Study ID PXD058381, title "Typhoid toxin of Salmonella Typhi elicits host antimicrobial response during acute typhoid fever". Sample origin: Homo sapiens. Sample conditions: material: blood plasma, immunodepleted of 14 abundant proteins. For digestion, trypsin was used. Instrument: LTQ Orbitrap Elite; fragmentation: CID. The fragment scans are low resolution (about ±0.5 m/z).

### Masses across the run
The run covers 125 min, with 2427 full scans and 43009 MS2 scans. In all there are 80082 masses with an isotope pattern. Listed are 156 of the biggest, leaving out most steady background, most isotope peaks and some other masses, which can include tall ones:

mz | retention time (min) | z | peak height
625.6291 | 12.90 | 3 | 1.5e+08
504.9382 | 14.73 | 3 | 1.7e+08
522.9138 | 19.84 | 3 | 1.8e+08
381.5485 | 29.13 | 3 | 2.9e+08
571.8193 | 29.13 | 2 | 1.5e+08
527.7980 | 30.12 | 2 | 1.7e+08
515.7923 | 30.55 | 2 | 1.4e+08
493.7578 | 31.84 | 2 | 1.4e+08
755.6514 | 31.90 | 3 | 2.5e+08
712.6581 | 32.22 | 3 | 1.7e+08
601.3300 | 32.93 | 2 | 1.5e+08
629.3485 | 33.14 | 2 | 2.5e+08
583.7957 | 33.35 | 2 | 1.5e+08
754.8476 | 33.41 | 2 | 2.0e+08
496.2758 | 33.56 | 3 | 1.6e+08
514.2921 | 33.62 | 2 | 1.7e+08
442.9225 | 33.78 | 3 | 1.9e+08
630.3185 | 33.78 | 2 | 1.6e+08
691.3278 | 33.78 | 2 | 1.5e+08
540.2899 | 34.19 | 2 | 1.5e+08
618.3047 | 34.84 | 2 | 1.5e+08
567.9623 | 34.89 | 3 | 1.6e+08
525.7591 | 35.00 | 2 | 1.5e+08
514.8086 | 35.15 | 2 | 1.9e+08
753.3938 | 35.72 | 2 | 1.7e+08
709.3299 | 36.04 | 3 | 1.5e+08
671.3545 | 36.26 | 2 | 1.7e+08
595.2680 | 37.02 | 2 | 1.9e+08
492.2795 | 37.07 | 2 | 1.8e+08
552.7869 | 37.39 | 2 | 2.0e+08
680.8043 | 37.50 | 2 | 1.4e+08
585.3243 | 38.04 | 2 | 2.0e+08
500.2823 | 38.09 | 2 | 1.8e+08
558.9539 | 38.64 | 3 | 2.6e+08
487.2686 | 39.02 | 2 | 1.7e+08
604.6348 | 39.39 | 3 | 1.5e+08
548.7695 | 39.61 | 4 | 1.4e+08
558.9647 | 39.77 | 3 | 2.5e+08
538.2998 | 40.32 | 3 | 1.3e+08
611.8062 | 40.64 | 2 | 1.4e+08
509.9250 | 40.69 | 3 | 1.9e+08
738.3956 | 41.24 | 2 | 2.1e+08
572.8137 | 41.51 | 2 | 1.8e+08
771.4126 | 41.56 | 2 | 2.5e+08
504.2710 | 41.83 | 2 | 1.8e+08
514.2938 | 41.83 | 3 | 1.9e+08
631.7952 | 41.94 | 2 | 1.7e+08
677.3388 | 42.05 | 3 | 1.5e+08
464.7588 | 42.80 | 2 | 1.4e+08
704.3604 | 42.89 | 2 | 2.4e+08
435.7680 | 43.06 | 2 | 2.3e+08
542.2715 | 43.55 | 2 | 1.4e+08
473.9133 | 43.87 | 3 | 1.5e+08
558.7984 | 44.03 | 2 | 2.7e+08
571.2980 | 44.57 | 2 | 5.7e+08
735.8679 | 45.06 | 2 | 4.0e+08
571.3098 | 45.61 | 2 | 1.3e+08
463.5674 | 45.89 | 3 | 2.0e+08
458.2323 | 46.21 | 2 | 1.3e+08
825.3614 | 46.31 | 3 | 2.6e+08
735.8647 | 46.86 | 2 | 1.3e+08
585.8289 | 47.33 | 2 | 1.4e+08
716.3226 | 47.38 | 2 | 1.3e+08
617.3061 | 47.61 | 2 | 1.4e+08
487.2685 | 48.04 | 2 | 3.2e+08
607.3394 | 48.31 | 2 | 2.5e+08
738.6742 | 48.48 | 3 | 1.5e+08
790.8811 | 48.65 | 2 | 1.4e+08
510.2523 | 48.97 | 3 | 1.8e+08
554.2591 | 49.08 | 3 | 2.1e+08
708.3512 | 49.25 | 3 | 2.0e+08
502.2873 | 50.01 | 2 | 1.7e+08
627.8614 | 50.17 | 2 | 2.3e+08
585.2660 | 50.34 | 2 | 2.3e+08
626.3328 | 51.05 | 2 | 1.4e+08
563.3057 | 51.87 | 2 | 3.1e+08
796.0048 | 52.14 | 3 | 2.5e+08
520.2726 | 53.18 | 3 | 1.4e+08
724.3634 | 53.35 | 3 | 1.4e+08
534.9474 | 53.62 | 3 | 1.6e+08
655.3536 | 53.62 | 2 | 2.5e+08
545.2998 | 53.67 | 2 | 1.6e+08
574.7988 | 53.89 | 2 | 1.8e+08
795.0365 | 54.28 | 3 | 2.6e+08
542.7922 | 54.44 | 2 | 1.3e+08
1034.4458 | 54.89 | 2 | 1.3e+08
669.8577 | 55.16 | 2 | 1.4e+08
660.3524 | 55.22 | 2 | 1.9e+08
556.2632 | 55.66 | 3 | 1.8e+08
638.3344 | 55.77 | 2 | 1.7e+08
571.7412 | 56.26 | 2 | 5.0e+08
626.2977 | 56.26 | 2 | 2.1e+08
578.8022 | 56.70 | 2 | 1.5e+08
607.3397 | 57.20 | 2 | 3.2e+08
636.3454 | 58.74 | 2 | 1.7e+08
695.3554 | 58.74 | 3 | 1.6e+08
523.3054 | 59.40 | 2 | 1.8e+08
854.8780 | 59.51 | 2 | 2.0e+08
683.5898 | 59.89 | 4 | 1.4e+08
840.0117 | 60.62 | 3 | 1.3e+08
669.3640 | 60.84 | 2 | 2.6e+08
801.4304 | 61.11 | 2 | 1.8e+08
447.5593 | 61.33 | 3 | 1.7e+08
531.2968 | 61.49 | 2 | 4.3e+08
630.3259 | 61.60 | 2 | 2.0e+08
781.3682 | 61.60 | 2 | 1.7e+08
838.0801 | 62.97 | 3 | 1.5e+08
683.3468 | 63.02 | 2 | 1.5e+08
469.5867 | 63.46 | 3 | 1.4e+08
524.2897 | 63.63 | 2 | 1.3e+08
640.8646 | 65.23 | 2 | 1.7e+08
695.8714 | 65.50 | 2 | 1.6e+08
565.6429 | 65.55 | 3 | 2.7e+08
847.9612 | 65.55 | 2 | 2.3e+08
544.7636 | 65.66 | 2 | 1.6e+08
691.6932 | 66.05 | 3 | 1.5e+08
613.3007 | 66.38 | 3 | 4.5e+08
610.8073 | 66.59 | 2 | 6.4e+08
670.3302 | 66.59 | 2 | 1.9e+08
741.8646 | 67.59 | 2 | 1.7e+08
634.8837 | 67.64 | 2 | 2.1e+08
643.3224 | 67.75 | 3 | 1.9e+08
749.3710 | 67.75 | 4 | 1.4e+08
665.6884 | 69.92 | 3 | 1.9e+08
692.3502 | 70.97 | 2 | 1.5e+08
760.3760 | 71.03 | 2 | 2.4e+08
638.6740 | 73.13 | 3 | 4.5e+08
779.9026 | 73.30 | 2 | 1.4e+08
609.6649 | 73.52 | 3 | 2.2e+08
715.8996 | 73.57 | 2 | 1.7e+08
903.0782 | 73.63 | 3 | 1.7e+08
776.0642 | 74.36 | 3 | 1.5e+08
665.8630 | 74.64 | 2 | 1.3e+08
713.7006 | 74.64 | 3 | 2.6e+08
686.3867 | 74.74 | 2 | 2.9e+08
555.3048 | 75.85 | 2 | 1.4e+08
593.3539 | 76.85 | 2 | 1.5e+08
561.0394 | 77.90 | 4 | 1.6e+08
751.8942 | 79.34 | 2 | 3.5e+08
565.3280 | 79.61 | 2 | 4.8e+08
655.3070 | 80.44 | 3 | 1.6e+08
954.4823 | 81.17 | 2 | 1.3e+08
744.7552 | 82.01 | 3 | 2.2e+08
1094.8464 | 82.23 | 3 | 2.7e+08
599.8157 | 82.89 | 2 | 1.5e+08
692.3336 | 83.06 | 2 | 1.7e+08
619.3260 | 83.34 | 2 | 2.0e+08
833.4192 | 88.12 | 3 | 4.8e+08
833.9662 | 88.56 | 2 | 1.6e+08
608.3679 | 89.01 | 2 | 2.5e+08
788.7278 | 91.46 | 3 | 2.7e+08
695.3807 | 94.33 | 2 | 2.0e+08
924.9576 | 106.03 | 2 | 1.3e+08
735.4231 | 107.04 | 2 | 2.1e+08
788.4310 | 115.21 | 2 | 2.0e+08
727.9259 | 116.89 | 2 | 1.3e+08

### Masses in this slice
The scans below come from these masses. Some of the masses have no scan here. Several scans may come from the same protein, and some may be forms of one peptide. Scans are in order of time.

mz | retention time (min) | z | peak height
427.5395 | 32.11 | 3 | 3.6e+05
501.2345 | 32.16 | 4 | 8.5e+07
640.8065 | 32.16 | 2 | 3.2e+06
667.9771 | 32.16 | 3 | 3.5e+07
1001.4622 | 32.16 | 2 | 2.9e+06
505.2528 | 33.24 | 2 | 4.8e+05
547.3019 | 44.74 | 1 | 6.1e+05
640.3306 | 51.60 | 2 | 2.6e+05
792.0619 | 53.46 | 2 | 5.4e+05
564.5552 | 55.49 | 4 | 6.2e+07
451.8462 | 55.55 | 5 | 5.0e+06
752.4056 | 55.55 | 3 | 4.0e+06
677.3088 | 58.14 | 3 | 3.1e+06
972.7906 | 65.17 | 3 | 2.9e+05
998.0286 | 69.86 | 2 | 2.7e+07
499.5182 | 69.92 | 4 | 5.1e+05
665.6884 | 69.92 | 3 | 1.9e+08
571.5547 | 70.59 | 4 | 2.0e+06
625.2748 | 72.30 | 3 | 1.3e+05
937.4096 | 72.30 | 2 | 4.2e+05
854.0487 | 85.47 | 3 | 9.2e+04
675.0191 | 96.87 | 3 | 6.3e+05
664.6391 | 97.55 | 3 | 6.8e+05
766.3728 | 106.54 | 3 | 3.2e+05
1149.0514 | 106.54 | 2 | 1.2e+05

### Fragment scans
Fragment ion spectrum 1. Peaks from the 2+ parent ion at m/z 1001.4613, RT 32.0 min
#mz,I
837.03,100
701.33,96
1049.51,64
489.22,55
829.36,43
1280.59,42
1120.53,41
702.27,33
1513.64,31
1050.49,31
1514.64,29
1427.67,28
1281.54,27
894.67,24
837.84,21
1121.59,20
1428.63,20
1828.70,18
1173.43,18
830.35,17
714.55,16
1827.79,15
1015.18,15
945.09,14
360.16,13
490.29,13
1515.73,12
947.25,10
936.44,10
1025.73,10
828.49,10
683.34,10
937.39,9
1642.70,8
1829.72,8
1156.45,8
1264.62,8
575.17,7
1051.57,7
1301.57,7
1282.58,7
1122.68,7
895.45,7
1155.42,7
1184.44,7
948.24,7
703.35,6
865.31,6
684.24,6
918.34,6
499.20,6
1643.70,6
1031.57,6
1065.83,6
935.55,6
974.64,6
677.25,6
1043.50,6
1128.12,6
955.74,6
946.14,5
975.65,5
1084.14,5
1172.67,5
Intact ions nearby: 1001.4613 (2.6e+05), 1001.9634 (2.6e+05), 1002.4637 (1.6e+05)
Top hit: ITDNMFC[Carbamidomethyl]AGYKPDEGKR (99%)
Protein: Prothrombin (F2, P00734)
Peaks accounted for: y(3) (360.16); y(4) (489.22); y(4) iso1 (490.29); b(5) (575.17); y(6)-H2O (683.34); y(6) (701.33); y(6) iso1 (702.27); y(12) 2+ (714.55); y(7) (829.36); y(7) iso1 (830.35); y(14) 2+ (837.03); b(7)-NH3 (865.31); y(15) 2+ (894.67); y(16) 2+ (945.09); y(9)-H2O (1031.57); y(9) (1049.51); y(9) iso1 (1050.49); y(10) (1120.53); y(10) iso1 (1121.59); b(10)-H2O (1155.42); b(10)-NH3 (1156.45); b(10) (1173.43); y(11) (1280.59); y(11) iso1 (1281.54); b(11) (1301.57); y(12) (1427.67); y(12) iso1 (1428.63); b(13) (1513.64); b(13) iso1 (1514.64); b(14) (1642.70); b(14) iso1 (1643.70); b(16) (1827.79); b(16) iso1 (1828.70)

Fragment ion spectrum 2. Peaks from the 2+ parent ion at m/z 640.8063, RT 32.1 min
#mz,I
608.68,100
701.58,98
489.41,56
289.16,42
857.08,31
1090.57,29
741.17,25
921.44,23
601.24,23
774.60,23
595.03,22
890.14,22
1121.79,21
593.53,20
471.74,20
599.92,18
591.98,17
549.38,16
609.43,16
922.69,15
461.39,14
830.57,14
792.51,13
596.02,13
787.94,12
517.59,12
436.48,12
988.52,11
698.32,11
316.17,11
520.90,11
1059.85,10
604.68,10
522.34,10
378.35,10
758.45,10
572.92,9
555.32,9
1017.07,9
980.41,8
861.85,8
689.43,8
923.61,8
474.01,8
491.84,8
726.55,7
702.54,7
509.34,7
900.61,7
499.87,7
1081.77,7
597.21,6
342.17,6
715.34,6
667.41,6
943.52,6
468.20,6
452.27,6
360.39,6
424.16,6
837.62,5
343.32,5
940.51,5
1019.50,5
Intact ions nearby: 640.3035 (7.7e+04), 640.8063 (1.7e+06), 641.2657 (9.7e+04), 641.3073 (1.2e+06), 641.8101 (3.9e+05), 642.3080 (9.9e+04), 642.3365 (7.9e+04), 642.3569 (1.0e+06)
Compared with scan 1, the neutral mass is about 721.31 Da lighter. The two peak together, so the shorter may have broken off the longer in the ion source. Recurring here: scan 1's y(3), y(4) and y(6). Moved by the same mass: that scan's b(10) to 452.27 (b(4) here), b(13) to 792.51 (b(7) here), b(14) to 921.44 (b(8) here).
Top hit: C[Carbamidomethyl]AGYKPDEGKR (98%)
Protein: Prothrombin (F2, P00734)
Peaks accounted for: b(3) (289.16); y(3) (360.39); a(4) (424.16); b(4) (452.27); y(4) (489.41); y(6) (701.58); y(6) iso1 (702.54); b(7) (792.51); b(8) (921.44)

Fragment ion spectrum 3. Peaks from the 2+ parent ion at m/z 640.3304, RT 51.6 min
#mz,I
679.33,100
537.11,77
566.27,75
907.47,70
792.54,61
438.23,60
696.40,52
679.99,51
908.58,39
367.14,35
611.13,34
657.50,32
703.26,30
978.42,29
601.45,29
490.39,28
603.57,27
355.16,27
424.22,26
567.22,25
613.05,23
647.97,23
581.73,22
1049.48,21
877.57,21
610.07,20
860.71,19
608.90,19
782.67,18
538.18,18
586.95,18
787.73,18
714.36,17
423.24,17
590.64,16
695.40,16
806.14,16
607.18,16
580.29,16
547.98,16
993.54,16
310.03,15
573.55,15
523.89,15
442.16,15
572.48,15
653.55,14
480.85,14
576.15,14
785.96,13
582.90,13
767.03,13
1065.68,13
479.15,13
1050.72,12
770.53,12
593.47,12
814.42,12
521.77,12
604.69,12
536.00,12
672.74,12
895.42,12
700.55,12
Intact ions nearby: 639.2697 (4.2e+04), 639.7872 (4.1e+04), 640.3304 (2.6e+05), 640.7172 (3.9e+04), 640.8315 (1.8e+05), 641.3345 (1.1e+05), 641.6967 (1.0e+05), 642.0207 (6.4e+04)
Top hit: ETAAS[Formyl]LLQAGYK (90%)
Protein: Prothrombin (F2, P00734)
Peaks accounted for: y(2) (310.03); b(4)-H2O (355.16); y(3) (367.14); y(4) (438.23); y(5) (566.27); y(5) iso1 (567.22); y(6) (679.33); b(7) (714.36); y(7) (792.54); b(9)-H2O (895.42); y(8) (907.47); y(8) iso1 (908.58); y(9) (978.42); y(10) (1049.48)

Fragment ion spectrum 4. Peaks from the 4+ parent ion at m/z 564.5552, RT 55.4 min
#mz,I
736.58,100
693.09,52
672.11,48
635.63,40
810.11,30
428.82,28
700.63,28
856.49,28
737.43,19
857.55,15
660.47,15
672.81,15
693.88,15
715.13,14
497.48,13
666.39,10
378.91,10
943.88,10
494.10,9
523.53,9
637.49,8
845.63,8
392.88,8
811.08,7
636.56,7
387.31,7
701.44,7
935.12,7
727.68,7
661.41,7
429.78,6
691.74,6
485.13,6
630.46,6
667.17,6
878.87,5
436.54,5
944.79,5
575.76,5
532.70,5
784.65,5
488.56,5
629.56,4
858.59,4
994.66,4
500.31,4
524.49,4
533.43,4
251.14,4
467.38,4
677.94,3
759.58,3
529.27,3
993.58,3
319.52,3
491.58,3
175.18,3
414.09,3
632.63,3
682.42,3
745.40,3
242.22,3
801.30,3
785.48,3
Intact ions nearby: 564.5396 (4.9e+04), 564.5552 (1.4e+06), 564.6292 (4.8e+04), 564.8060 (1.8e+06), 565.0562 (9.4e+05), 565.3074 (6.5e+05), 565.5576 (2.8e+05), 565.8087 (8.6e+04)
Top hit: LKKPVAFSDYIHPVC[Carbamidomethyl]LPDR (99%)
Protein: Prothrombin (F2, P00734)
Peaks accounted for: y(1) (175.18); b(2) (242.22); y(3) (387.31); y(7) 2+ (428.82); b(4) (467.38); b(9) 2+ (494.10); y(8) 2+ (497.48); y(4) (500.31); y(10) 2+ (635.63); b(6) (637.49); y(5) (660.47); y(5) iso1 (661.41); y(17) 3+ (672.11); y(11) 2+ (693.09); b(12) 2+ (700.63); y(18) 3+ (715.13); y(12) 2+ (736.58); y(6) (759.58); b(7) (784.65); b(7) iso1 (785.48); y(13) 2+ (810.11); y(14) 2+ (845.63); y(7) (856.49); y(7) iso1 (857.55); y(16) 2+ (943.88); y(8) (993.58)

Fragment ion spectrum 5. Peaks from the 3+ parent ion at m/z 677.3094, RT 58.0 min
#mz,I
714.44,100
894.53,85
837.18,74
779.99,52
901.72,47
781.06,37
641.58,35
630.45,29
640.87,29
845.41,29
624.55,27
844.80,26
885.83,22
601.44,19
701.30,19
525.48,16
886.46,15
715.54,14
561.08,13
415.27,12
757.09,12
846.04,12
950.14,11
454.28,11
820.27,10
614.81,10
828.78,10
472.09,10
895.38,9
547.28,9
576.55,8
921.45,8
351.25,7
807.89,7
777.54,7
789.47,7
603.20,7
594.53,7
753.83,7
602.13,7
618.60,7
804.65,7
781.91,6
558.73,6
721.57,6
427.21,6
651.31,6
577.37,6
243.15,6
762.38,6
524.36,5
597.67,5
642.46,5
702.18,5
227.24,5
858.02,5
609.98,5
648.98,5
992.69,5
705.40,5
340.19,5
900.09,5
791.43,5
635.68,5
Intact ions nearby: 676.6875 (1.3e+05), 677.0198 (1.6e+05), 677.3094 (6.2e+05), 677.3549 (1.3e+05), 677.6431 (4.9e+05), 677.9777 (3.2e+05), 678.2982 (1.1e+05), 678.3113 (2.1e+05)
Against scan 1, the neutral mass is about 28.00 Da heavier. Shared peaks include that scan's y(6), y(12) 2+, y(14) 2+ and y(15) 2+. Moved by the same mass: scan 1's b(5) to 603.20.
Top hit: [Formyl]-ITDNMFC[Carbamidomethyl]AGYKPDEGKR (75%) / IT[Formyl]DNMFC[Carbamidomethyl]AGYKPDEGKR (10%)
Same sequence; the site is what is uncertain.
Protein: Prothrombin (F2, P00734)
Peaks accounted for, assuming the first: b(2) (243.15); b(3)-H2O (340.19); y(7) 2+ (415.27); b(4)-H2O (454.28); b(4) (472.09); y(9) 2+ (525.48); y(10) 2+ (561.08); b(10) 2+ (601.44); b(5) (603.20); y(16) 3+ (630.45); y(11) 2+ (640.87); y(6) (701.30); y(6) iso1 (702.18); y(12) 2+ (714.44); y(13) 2+ (779.99); y(14) 2+ (837.18); y(15) 2+ (894.53); y(8) (992.69)

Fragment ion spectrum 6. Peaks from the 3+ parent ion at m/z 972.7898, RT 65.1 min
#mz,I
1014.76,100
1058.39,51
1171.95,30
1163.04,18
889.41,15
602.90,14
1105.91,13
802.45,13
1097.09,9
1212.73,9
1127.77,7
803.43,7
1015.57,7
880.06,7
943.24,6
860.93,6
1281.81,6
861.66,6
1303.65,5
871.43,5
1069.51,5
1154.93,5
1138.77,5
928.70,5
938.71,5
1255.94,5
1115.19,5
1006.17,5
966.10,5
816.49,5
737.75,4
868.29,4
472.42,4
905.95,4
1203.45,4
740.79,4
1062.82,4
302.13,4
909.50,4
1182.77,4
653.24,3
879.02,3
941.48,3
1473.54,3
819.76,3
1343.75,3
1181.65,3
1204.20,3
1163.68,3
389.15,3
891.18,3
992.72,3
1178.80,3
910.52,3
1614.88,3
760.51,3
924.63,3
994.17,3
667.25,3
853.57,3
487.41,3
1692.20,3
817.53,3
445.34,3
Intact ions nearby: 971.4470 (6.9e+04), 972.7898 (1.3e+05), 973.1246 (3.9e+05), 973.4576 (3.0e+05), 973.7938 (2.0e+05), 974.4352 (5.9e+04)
Top hit: [Formyl]-SEGSSVNLSPPLEQC[Carbamidomethyl]VPDRGQQYQGR (40%)
Protein: Prothrombin (F2, P00734), if the peptide is right
Peaks accounted for: b(3) (302.13); b(4) (389.15); y(10) 2+ (602.90); b(8) (802.45); b(8) iso1 (803.43); y(14) 2+ (860.93); b(9)-H2O (871.43); b(9) (889.41); y(16) 2+ (966.10); y(8) (992.72); y(17) 2+ (1014.76); y(18) 2+ (1058.39); b(20) 2+ (1069.51); y(19)-H2O 2+ or y(19)-NH3 2+ (1105.91); y(20)-NH3 2+ or y(20)-H2O 2+ (1163.04); y(20) 2+ (1171.95); y(11) (1303.65)

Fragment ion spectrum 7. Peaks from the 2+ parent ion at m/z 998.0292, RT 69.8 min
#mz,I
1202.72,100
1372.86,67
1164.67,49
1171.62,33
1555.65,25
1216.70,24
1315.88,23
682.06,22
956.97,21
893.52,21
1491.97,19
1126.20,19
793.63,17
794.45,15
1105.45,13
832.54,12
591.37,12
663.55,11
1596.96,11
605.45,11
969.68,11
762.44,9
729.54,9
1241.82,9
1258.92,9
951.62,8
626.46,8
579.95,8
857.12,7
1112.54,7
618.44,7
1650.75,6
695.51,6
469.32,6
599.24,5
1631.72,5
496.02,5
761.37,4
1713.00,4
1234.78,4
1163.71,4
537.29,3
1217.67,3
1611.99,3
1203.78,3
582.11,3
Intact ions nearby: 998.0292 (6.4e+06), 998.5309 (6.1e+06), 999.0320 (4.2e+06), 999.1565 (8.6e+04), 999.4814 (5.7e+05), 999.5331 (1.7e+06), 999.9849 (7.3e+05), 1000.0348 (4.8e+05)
Top hit: LAVTTHGLPC[Carbamidomethyl]LAWASAQAK (90%)
Protein: Prothrombin (F2, P00734)
Peaks accounted for: b(5)-NH3 (469.32); b(6)-H2O (605.45); b(8) (793.63); y(8) (832.54); b(11) (1163.71); y(11) (1202.72); y(11) iso1 (1203.78); b(12)-H2O (1216.70); b(12)-H2O iso1 (1217.67); b(12) (1234.78); y(12) (1315.88); y(13) (1372.86); b(14) (1491.97)

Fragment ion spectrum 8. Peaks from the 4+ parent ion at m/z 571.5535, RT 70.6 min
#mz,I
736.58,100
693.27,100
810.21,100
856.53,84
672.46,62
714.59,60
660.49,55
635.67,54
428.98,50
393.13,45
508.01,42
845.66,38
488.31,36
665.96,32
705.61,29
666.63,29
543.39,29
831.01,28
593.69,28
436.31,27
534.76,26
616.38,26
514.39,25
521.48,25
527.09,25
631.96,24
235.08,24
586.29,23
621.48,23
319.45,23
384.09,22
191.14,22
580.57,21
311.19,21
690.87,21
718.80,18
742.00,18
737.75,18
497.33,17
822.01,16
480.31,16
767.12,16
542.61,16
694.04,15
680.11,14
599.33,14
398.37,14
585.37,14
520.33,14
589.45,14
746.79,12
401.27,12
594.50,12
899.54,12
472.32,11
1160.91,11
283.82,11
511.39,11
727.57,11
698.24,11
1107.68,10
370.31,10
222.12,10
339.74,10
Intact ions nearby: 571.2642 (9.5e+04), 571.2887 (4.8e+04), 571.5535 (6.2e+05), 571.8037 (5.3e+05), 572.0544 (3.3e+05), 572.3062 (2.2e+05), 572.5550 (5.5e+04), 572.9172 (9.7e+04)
Compared with scan 4, this peptide measures about 27.99 Da heavier. The peaks in common include that scan's y(7) 2+, y(8) 2+, y(10) 2+, y(11) 2+, y(12) 2+, y(13) 2+, y(14) 2+ and y(17) 3+. Shifted by that mass, divided by the ion's charge: scan 4's b(9) 2+ to 508.01, b(12) 2+ to 714.59.
Top hit: [Formyl]-LKKPVAFSDYIHPVC[Carbamidomethyl]LPDR (70%) / LK[Formyl]KPVAFSDYIHPVC[Carbamidomethyl]LPDR (5%)
Same sequence; the site is what is uncertain.
Protein: Prothrombin (F2, P00734), if the peptide is right
Peaks accounted for, assuming the first: a(3) or y(3)-NH3 (370.31); b(3) (398.37); y(7) 2+ (428.98); y(8) 2+ (497.33); b(9) 2+ (508.01); b(10) 2+ (589.45); y(10) 2+ (635.67); y(5) (660.49); y(17) 3+ (672.46); y(11) 2+ (693.27); b(12)-H2O 2+ (705.61); b(12) 2+ (714.59); y(12) 2+ (736.58); y(13) 2+ (810.21); y(14) 2+ (845.66); y(7) (856.53); b(8) (899.54)

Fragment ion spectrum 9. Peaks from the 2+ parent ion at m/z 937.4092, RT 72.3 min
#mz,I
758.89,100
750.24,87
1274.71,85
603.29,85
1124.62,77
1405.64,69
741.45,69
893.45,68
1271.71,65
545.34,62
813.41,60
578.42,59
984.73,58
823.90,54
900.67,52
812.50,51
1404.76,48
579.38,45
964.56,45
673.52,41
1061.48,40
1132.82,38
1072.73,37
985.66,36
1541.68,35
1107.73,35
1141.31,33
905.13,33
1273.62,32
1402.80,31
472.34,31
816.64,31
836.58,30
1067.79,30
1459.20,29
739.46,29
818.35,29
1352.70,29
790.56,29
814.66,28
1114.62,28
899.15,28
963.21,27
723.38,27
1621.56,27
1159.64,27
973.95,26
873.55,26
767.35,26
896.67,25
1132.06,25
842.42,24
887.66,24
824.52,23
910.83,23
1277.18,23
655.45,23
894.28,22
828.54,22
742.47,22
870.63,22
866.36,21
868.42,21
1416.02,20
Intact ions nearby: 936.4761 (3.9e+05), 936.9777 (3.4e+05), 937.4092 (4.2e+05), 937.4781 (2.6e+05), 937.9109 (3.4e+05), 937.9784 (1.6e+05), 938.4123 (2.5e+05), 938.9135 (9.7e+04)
Top hit: [Formyl]-ITDNMFC[Carbamidomethyl]AGYKPDEGK (85%)
Protein: Prothrombin (F2, P00734)
Peaks accounted for: b(4) (472.34); y(5) (545.34); b(5) (603.29); y(6)-H2O (655.45); y(6) (673.52); b(6) (750.24); y(13) 2+ (758.89); y(14) 2+ (816.64); y(7) (836.58); y(8) (893.45); y(8) iso1 (894.28); y(9) (964.56); y(10) (1124.62); y(11) (1271.71); y(12) (1402.80); b(13) (1541.68)

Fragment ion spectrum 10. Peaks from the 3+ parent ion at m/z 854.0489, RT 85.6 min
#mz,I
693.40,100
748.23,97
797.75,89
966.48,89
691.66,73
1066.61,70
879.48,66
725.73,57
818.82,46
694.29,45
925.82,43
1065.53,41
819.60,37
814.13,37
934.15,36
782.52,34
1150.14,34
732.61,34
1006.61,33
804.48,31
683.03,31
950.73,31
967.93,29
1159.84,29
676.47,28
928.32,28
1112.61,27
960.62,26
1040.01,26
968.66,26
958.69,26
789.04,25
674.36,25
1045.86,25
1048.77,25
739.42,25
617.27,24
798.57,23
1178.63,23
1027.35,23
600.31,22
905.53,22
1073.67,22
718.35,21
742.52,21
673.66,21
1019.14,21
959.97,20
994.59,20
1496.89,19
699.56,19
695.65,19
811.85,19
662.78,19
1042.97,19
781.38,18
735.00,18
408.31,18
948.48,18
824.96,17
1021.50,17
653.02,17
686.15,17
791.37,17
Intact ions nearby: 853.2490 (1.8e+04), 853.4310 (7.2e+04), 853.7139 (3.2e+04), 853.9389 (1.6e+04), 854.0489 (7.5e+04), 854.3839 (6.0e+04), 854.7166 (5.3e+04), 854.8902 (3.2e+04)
Top hit: SPFNNRWYQMGIVSWGEGC[Carbamidomethyl]DR with an M+1 precursor (85%)
Protein: Prothrombin (F2, P00734)
Peaks accounted for: b(10) 2+ (662.78); b(11) 2+ (691.66); y(6) (693.40); y(6) iso1 (694.29); b(12) 2+ or y(13) 2+ (748.23); b(13) 2+ (797.75); y(20) 3+ (824.96); y(7) (879.48); b(15) 2+ (934.15); y(8)-H2O (948.48); y(8) (966.48); b(17) 2+ (1027.35); y(9) or b(8) (1065.53); y(10) (1178.63)

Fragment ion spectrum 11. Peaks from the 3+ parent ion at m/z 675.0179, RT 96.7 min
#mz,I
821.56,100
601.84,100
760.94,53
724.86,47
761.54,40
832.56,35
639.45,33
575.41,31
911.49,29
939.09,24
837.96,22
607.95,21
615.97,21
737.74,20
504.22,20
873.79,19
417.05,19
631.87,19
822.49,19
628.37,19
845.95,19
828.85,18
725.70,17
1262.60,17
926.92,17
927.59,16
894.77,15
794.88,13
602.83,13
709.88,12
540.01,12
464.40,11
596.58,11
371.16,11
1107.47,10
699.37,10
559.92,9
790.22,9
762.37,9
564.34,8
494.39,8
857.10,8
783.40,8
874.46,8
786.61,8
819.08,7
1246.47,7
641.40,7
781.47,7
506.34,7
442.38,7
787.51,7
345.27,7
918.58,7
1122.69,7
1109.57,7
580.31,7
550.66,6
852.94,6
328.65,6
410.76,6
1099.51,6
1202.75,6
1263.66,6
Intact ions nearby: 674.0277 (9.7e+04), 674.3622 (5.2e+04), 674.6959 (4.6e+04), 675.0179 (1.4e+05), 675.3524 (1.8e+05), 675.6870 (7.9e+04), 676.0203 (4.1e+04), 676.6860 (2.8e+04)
Compared with scan 7, the neutral mass is about 27.99 Da heavier. Shared peaks include scan 7's y(8) and y(11). Shifted by that mass: that scan's b(8) to 821.56, b(12) to 1262.60.
Top hit: [Formyl]-LAVTTHGLPC[Carbamidomethyl]LAWASAQAK (80%)
Protein: Prothrombin (F2, P00734), if the peptide is right
Peaks accounted for: y(4) or y(8) 2+ (417.05); y(9)-H2O 2+ (464.40); y(5) (504.22); b(10) 2+ (540.01); y(6) (575.41); b(11) 2+ (596.58); y(11) 2+ (601.84); y(18) 3+ (628.37); b(12) 2+ (631.87); b(13) 2+ (724.86); y(7) (761.54); y(7) iso1 (762.37); b(15)-H2O 2+ (794.88); b(8) (821.56); b(8) iso1 (822.49); y(8) (832.56); b(9) (918.58); b(18) 2+ (939.09); y(11) (1202.75); b(12) (1262.60); b(12) iso1 (1263.66)

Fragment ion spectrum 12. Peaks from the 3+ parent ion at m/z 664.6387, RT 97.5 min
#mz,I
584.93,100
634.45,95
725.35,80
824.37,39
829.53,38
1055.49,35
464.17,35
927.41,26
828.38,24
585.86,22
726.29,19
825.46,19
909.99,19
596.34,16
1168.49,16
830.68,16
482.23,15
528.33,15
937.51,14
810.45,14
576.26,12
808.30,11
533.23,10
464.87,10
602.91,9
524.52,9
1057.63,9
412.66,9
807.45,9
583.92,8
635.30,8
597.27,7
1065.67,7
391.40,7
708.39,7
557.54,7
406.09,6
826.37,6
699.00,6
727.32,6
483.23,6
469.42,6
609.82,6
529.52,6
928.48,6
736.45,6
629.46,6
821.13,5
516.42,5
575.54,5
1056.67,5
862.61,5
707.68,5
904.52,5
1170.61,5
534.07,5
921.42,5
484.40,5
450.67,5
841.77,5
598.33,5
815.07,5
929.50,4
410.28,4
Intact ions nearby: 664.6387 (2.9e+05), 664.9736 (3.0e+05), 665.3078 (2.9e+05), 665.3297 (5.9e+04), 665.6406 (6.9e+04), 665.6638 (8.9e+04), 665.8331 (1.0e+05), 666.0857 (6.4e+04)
Top hit: [Formyl]-HQDFNSAVQLVENFC[Carbamidomethyl]R (70%)
Protein: Prothrombin (F2, P00734), if the peptide is right
Peaks accounted for: y(6) 2+ (412.66); b(8) 2+ or y(3)-H2O (464.17); y(3) (482.23); y(3) iso1 (483.23); y(8)-H2O 2+ (524.52); b(9) 2+ (528.33); y(8) 2+ (533.23); b(10)-NH3 2+ or b(10)-H2O 2+ (576.26); b(10) 2+ (584.93); y(4) (596.34); y(4) iso1 (597.27); b(11) 2+ (634.45); b(12) 2+ (699.00); y(5)-NH3 (708.39); y(5) (725.35); y(5) iso1 (726.29); y(6)-NH3 (807.45); y(6) (824.37); y(6) iso1 (825.46); b(7) (828.38); b(14) 2+ (829.53); b(8) (927.41); b(8) iso1 (928.48); y(7) (937.51); b(9) (1055.49); b(9) iso1 (1056.67); y(8) (1065.67); b(10) (1168.49)

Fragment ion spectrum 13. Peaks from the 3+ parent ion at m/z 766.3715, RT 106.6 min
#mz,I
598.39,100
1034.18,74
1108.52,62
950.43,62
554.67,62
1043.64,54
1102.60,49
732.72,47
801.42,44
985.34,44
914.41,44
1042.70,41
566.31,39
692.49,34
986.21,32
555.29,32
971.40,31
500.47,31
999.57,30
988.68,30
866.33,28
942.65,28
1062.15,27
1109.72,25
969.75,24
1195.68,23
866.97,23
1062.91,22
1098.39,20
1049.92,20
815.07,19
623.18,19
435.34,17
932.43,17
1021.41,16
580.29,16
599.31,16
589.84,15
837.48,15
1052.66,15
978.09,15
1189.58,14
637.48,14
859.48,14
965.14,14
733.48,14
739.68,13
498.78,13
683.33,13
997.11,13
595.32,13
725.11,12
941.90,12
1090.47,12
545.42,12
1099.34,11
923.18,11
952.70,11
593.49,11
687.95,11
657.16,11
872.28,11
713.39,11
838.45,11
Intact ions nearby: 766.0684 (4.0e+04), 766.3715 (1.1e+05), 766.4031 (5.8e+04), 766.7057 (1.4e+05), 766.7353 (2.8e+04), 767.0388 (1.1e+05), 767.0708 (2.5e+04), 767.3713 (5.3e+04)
Top hit: IVEGSDAEIGMSPW[Dioxidation]QVMLFR (90%)
Protein: Prothrombin (F2, P00734)
Peaks accounted for: y(3) (435.34); y(4) (566.31); b(12) 2+ (595.32); y(9) 2+ (598.39); y(11) 2+ (692.49); b(8) (801.42); b(16) 2+ (866.33); b(9) (914.41); y(16) 2+ (950.43); b(10) (971.40); b(18) 2+ (988.68); b(19) 2+ (1062.15); b(11) (1102.60); y(8) (1108.52); b(12) (1189.58); y(9) (1195.68)

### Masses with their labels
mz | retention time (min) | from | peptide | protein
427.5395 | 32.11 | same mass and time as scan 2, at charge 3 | C[Carbamidomethyl]AGYKPDEGKR | F2
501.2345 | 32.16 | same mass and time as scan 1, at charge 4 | ITDNMFC[Carbamidomethyl]AGYKPDEGKR | F2
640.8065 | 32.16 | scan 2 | C[Carbamidomethyl]AGYKPDEGKR | F2
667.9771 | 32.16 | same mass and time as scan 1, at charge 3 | ITDNMFC[Carbamidomethyl]AGYKPDEGKR | F2
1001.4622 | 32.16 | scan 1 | ITDNMFC[Carbamidomethyl]AGYKPDEGKR | F2
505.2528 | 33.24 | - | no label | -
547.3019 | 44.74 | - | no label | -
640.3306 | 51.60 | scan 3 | ETAAS[Formyl]LLQAGYK | F2
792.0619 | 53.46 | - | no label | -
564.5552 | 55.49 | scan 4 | LKKPVAFSDYIHPVC[Carbamidomethyl]LPDR | F2
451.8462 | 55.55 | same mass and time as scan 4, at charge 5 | LKKPVAFSDYIHPVC[Carbamidomethyl]LPDR | F2
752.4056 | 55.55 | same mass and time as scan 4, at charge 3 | LKKPVAFSDYIHPVC[Carbamidomethyl]LPDR | F2
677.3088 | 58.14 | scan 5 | [Formyl]-ITDNMFC[Carbamidomethyl]AGYKPDEGKR (site uncertain) | F2
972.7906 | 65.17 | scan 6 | [Formyl]-SEGSSVNLSPPLEQC[Carbamidomethyl]VPDRGQQYQGR (only a guess) | F2, if the peptide is right
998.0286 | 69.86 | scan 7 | LAVTTHGLPC[Carbamidomethyl]LAWASAQAK | F2
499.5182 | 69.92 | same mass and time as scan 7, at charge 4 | LAVTTHGLPC[Carbamidomethyl]LAWASAQAK | F2
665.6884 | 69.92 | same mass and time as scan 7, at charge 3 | LAVTTHGLPC[Carbamidomethyl]LAWASAQAK | F2
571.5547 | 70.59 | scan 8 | [Formyl]-LKKPVAFSDYIHPVC[Carbamidomethyl]LPDR (uncertain) | F2, if the peptide is right
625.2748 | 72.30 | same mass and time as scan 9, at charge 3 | [Formyl]-ITDNMFC[Carbamidomethyl]AGYKPDEGK | F2
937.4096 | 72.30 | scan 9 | [Formyl]-ITDNMFC[Carbamidomethyl]AGYKPDEGK | F2
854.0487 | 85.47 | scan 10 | SPFNNRWYQMGIVSWGEGC[Carbamidomethyl]DR with an M+1 precursor | F2
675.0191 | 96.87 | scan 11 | [Formyl]-LAVTTHGLPC[Carbamidomethyl]LAWASAQAK (uncertain) | F2, if the peptide is right
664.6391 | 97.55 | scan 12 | [Formyl]-HQDFNSAVQLVENFC[Carbamidomethyl]R (uncertain) | F2, if the peptide is right
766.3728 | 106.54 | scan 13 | IVEGSDAEIGMSPW[Dioxidation]QVMLFR | F2
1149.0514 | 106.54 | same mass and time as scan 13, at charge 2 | IVEGSDAEIGMSPW[Dioxidation]QVMLFR | F2

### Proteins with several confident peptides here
- Scans 1, 2, 3, 4, 5, 7, 9, 10 and 13: 8 peptides of Prothrombin (F2, P00734). These scans cover residues 225-243, 364-383, 468-498, 544-560 and 576-596 of its 622 residues. Scans 6, 8, 11 and 12 may belong here too.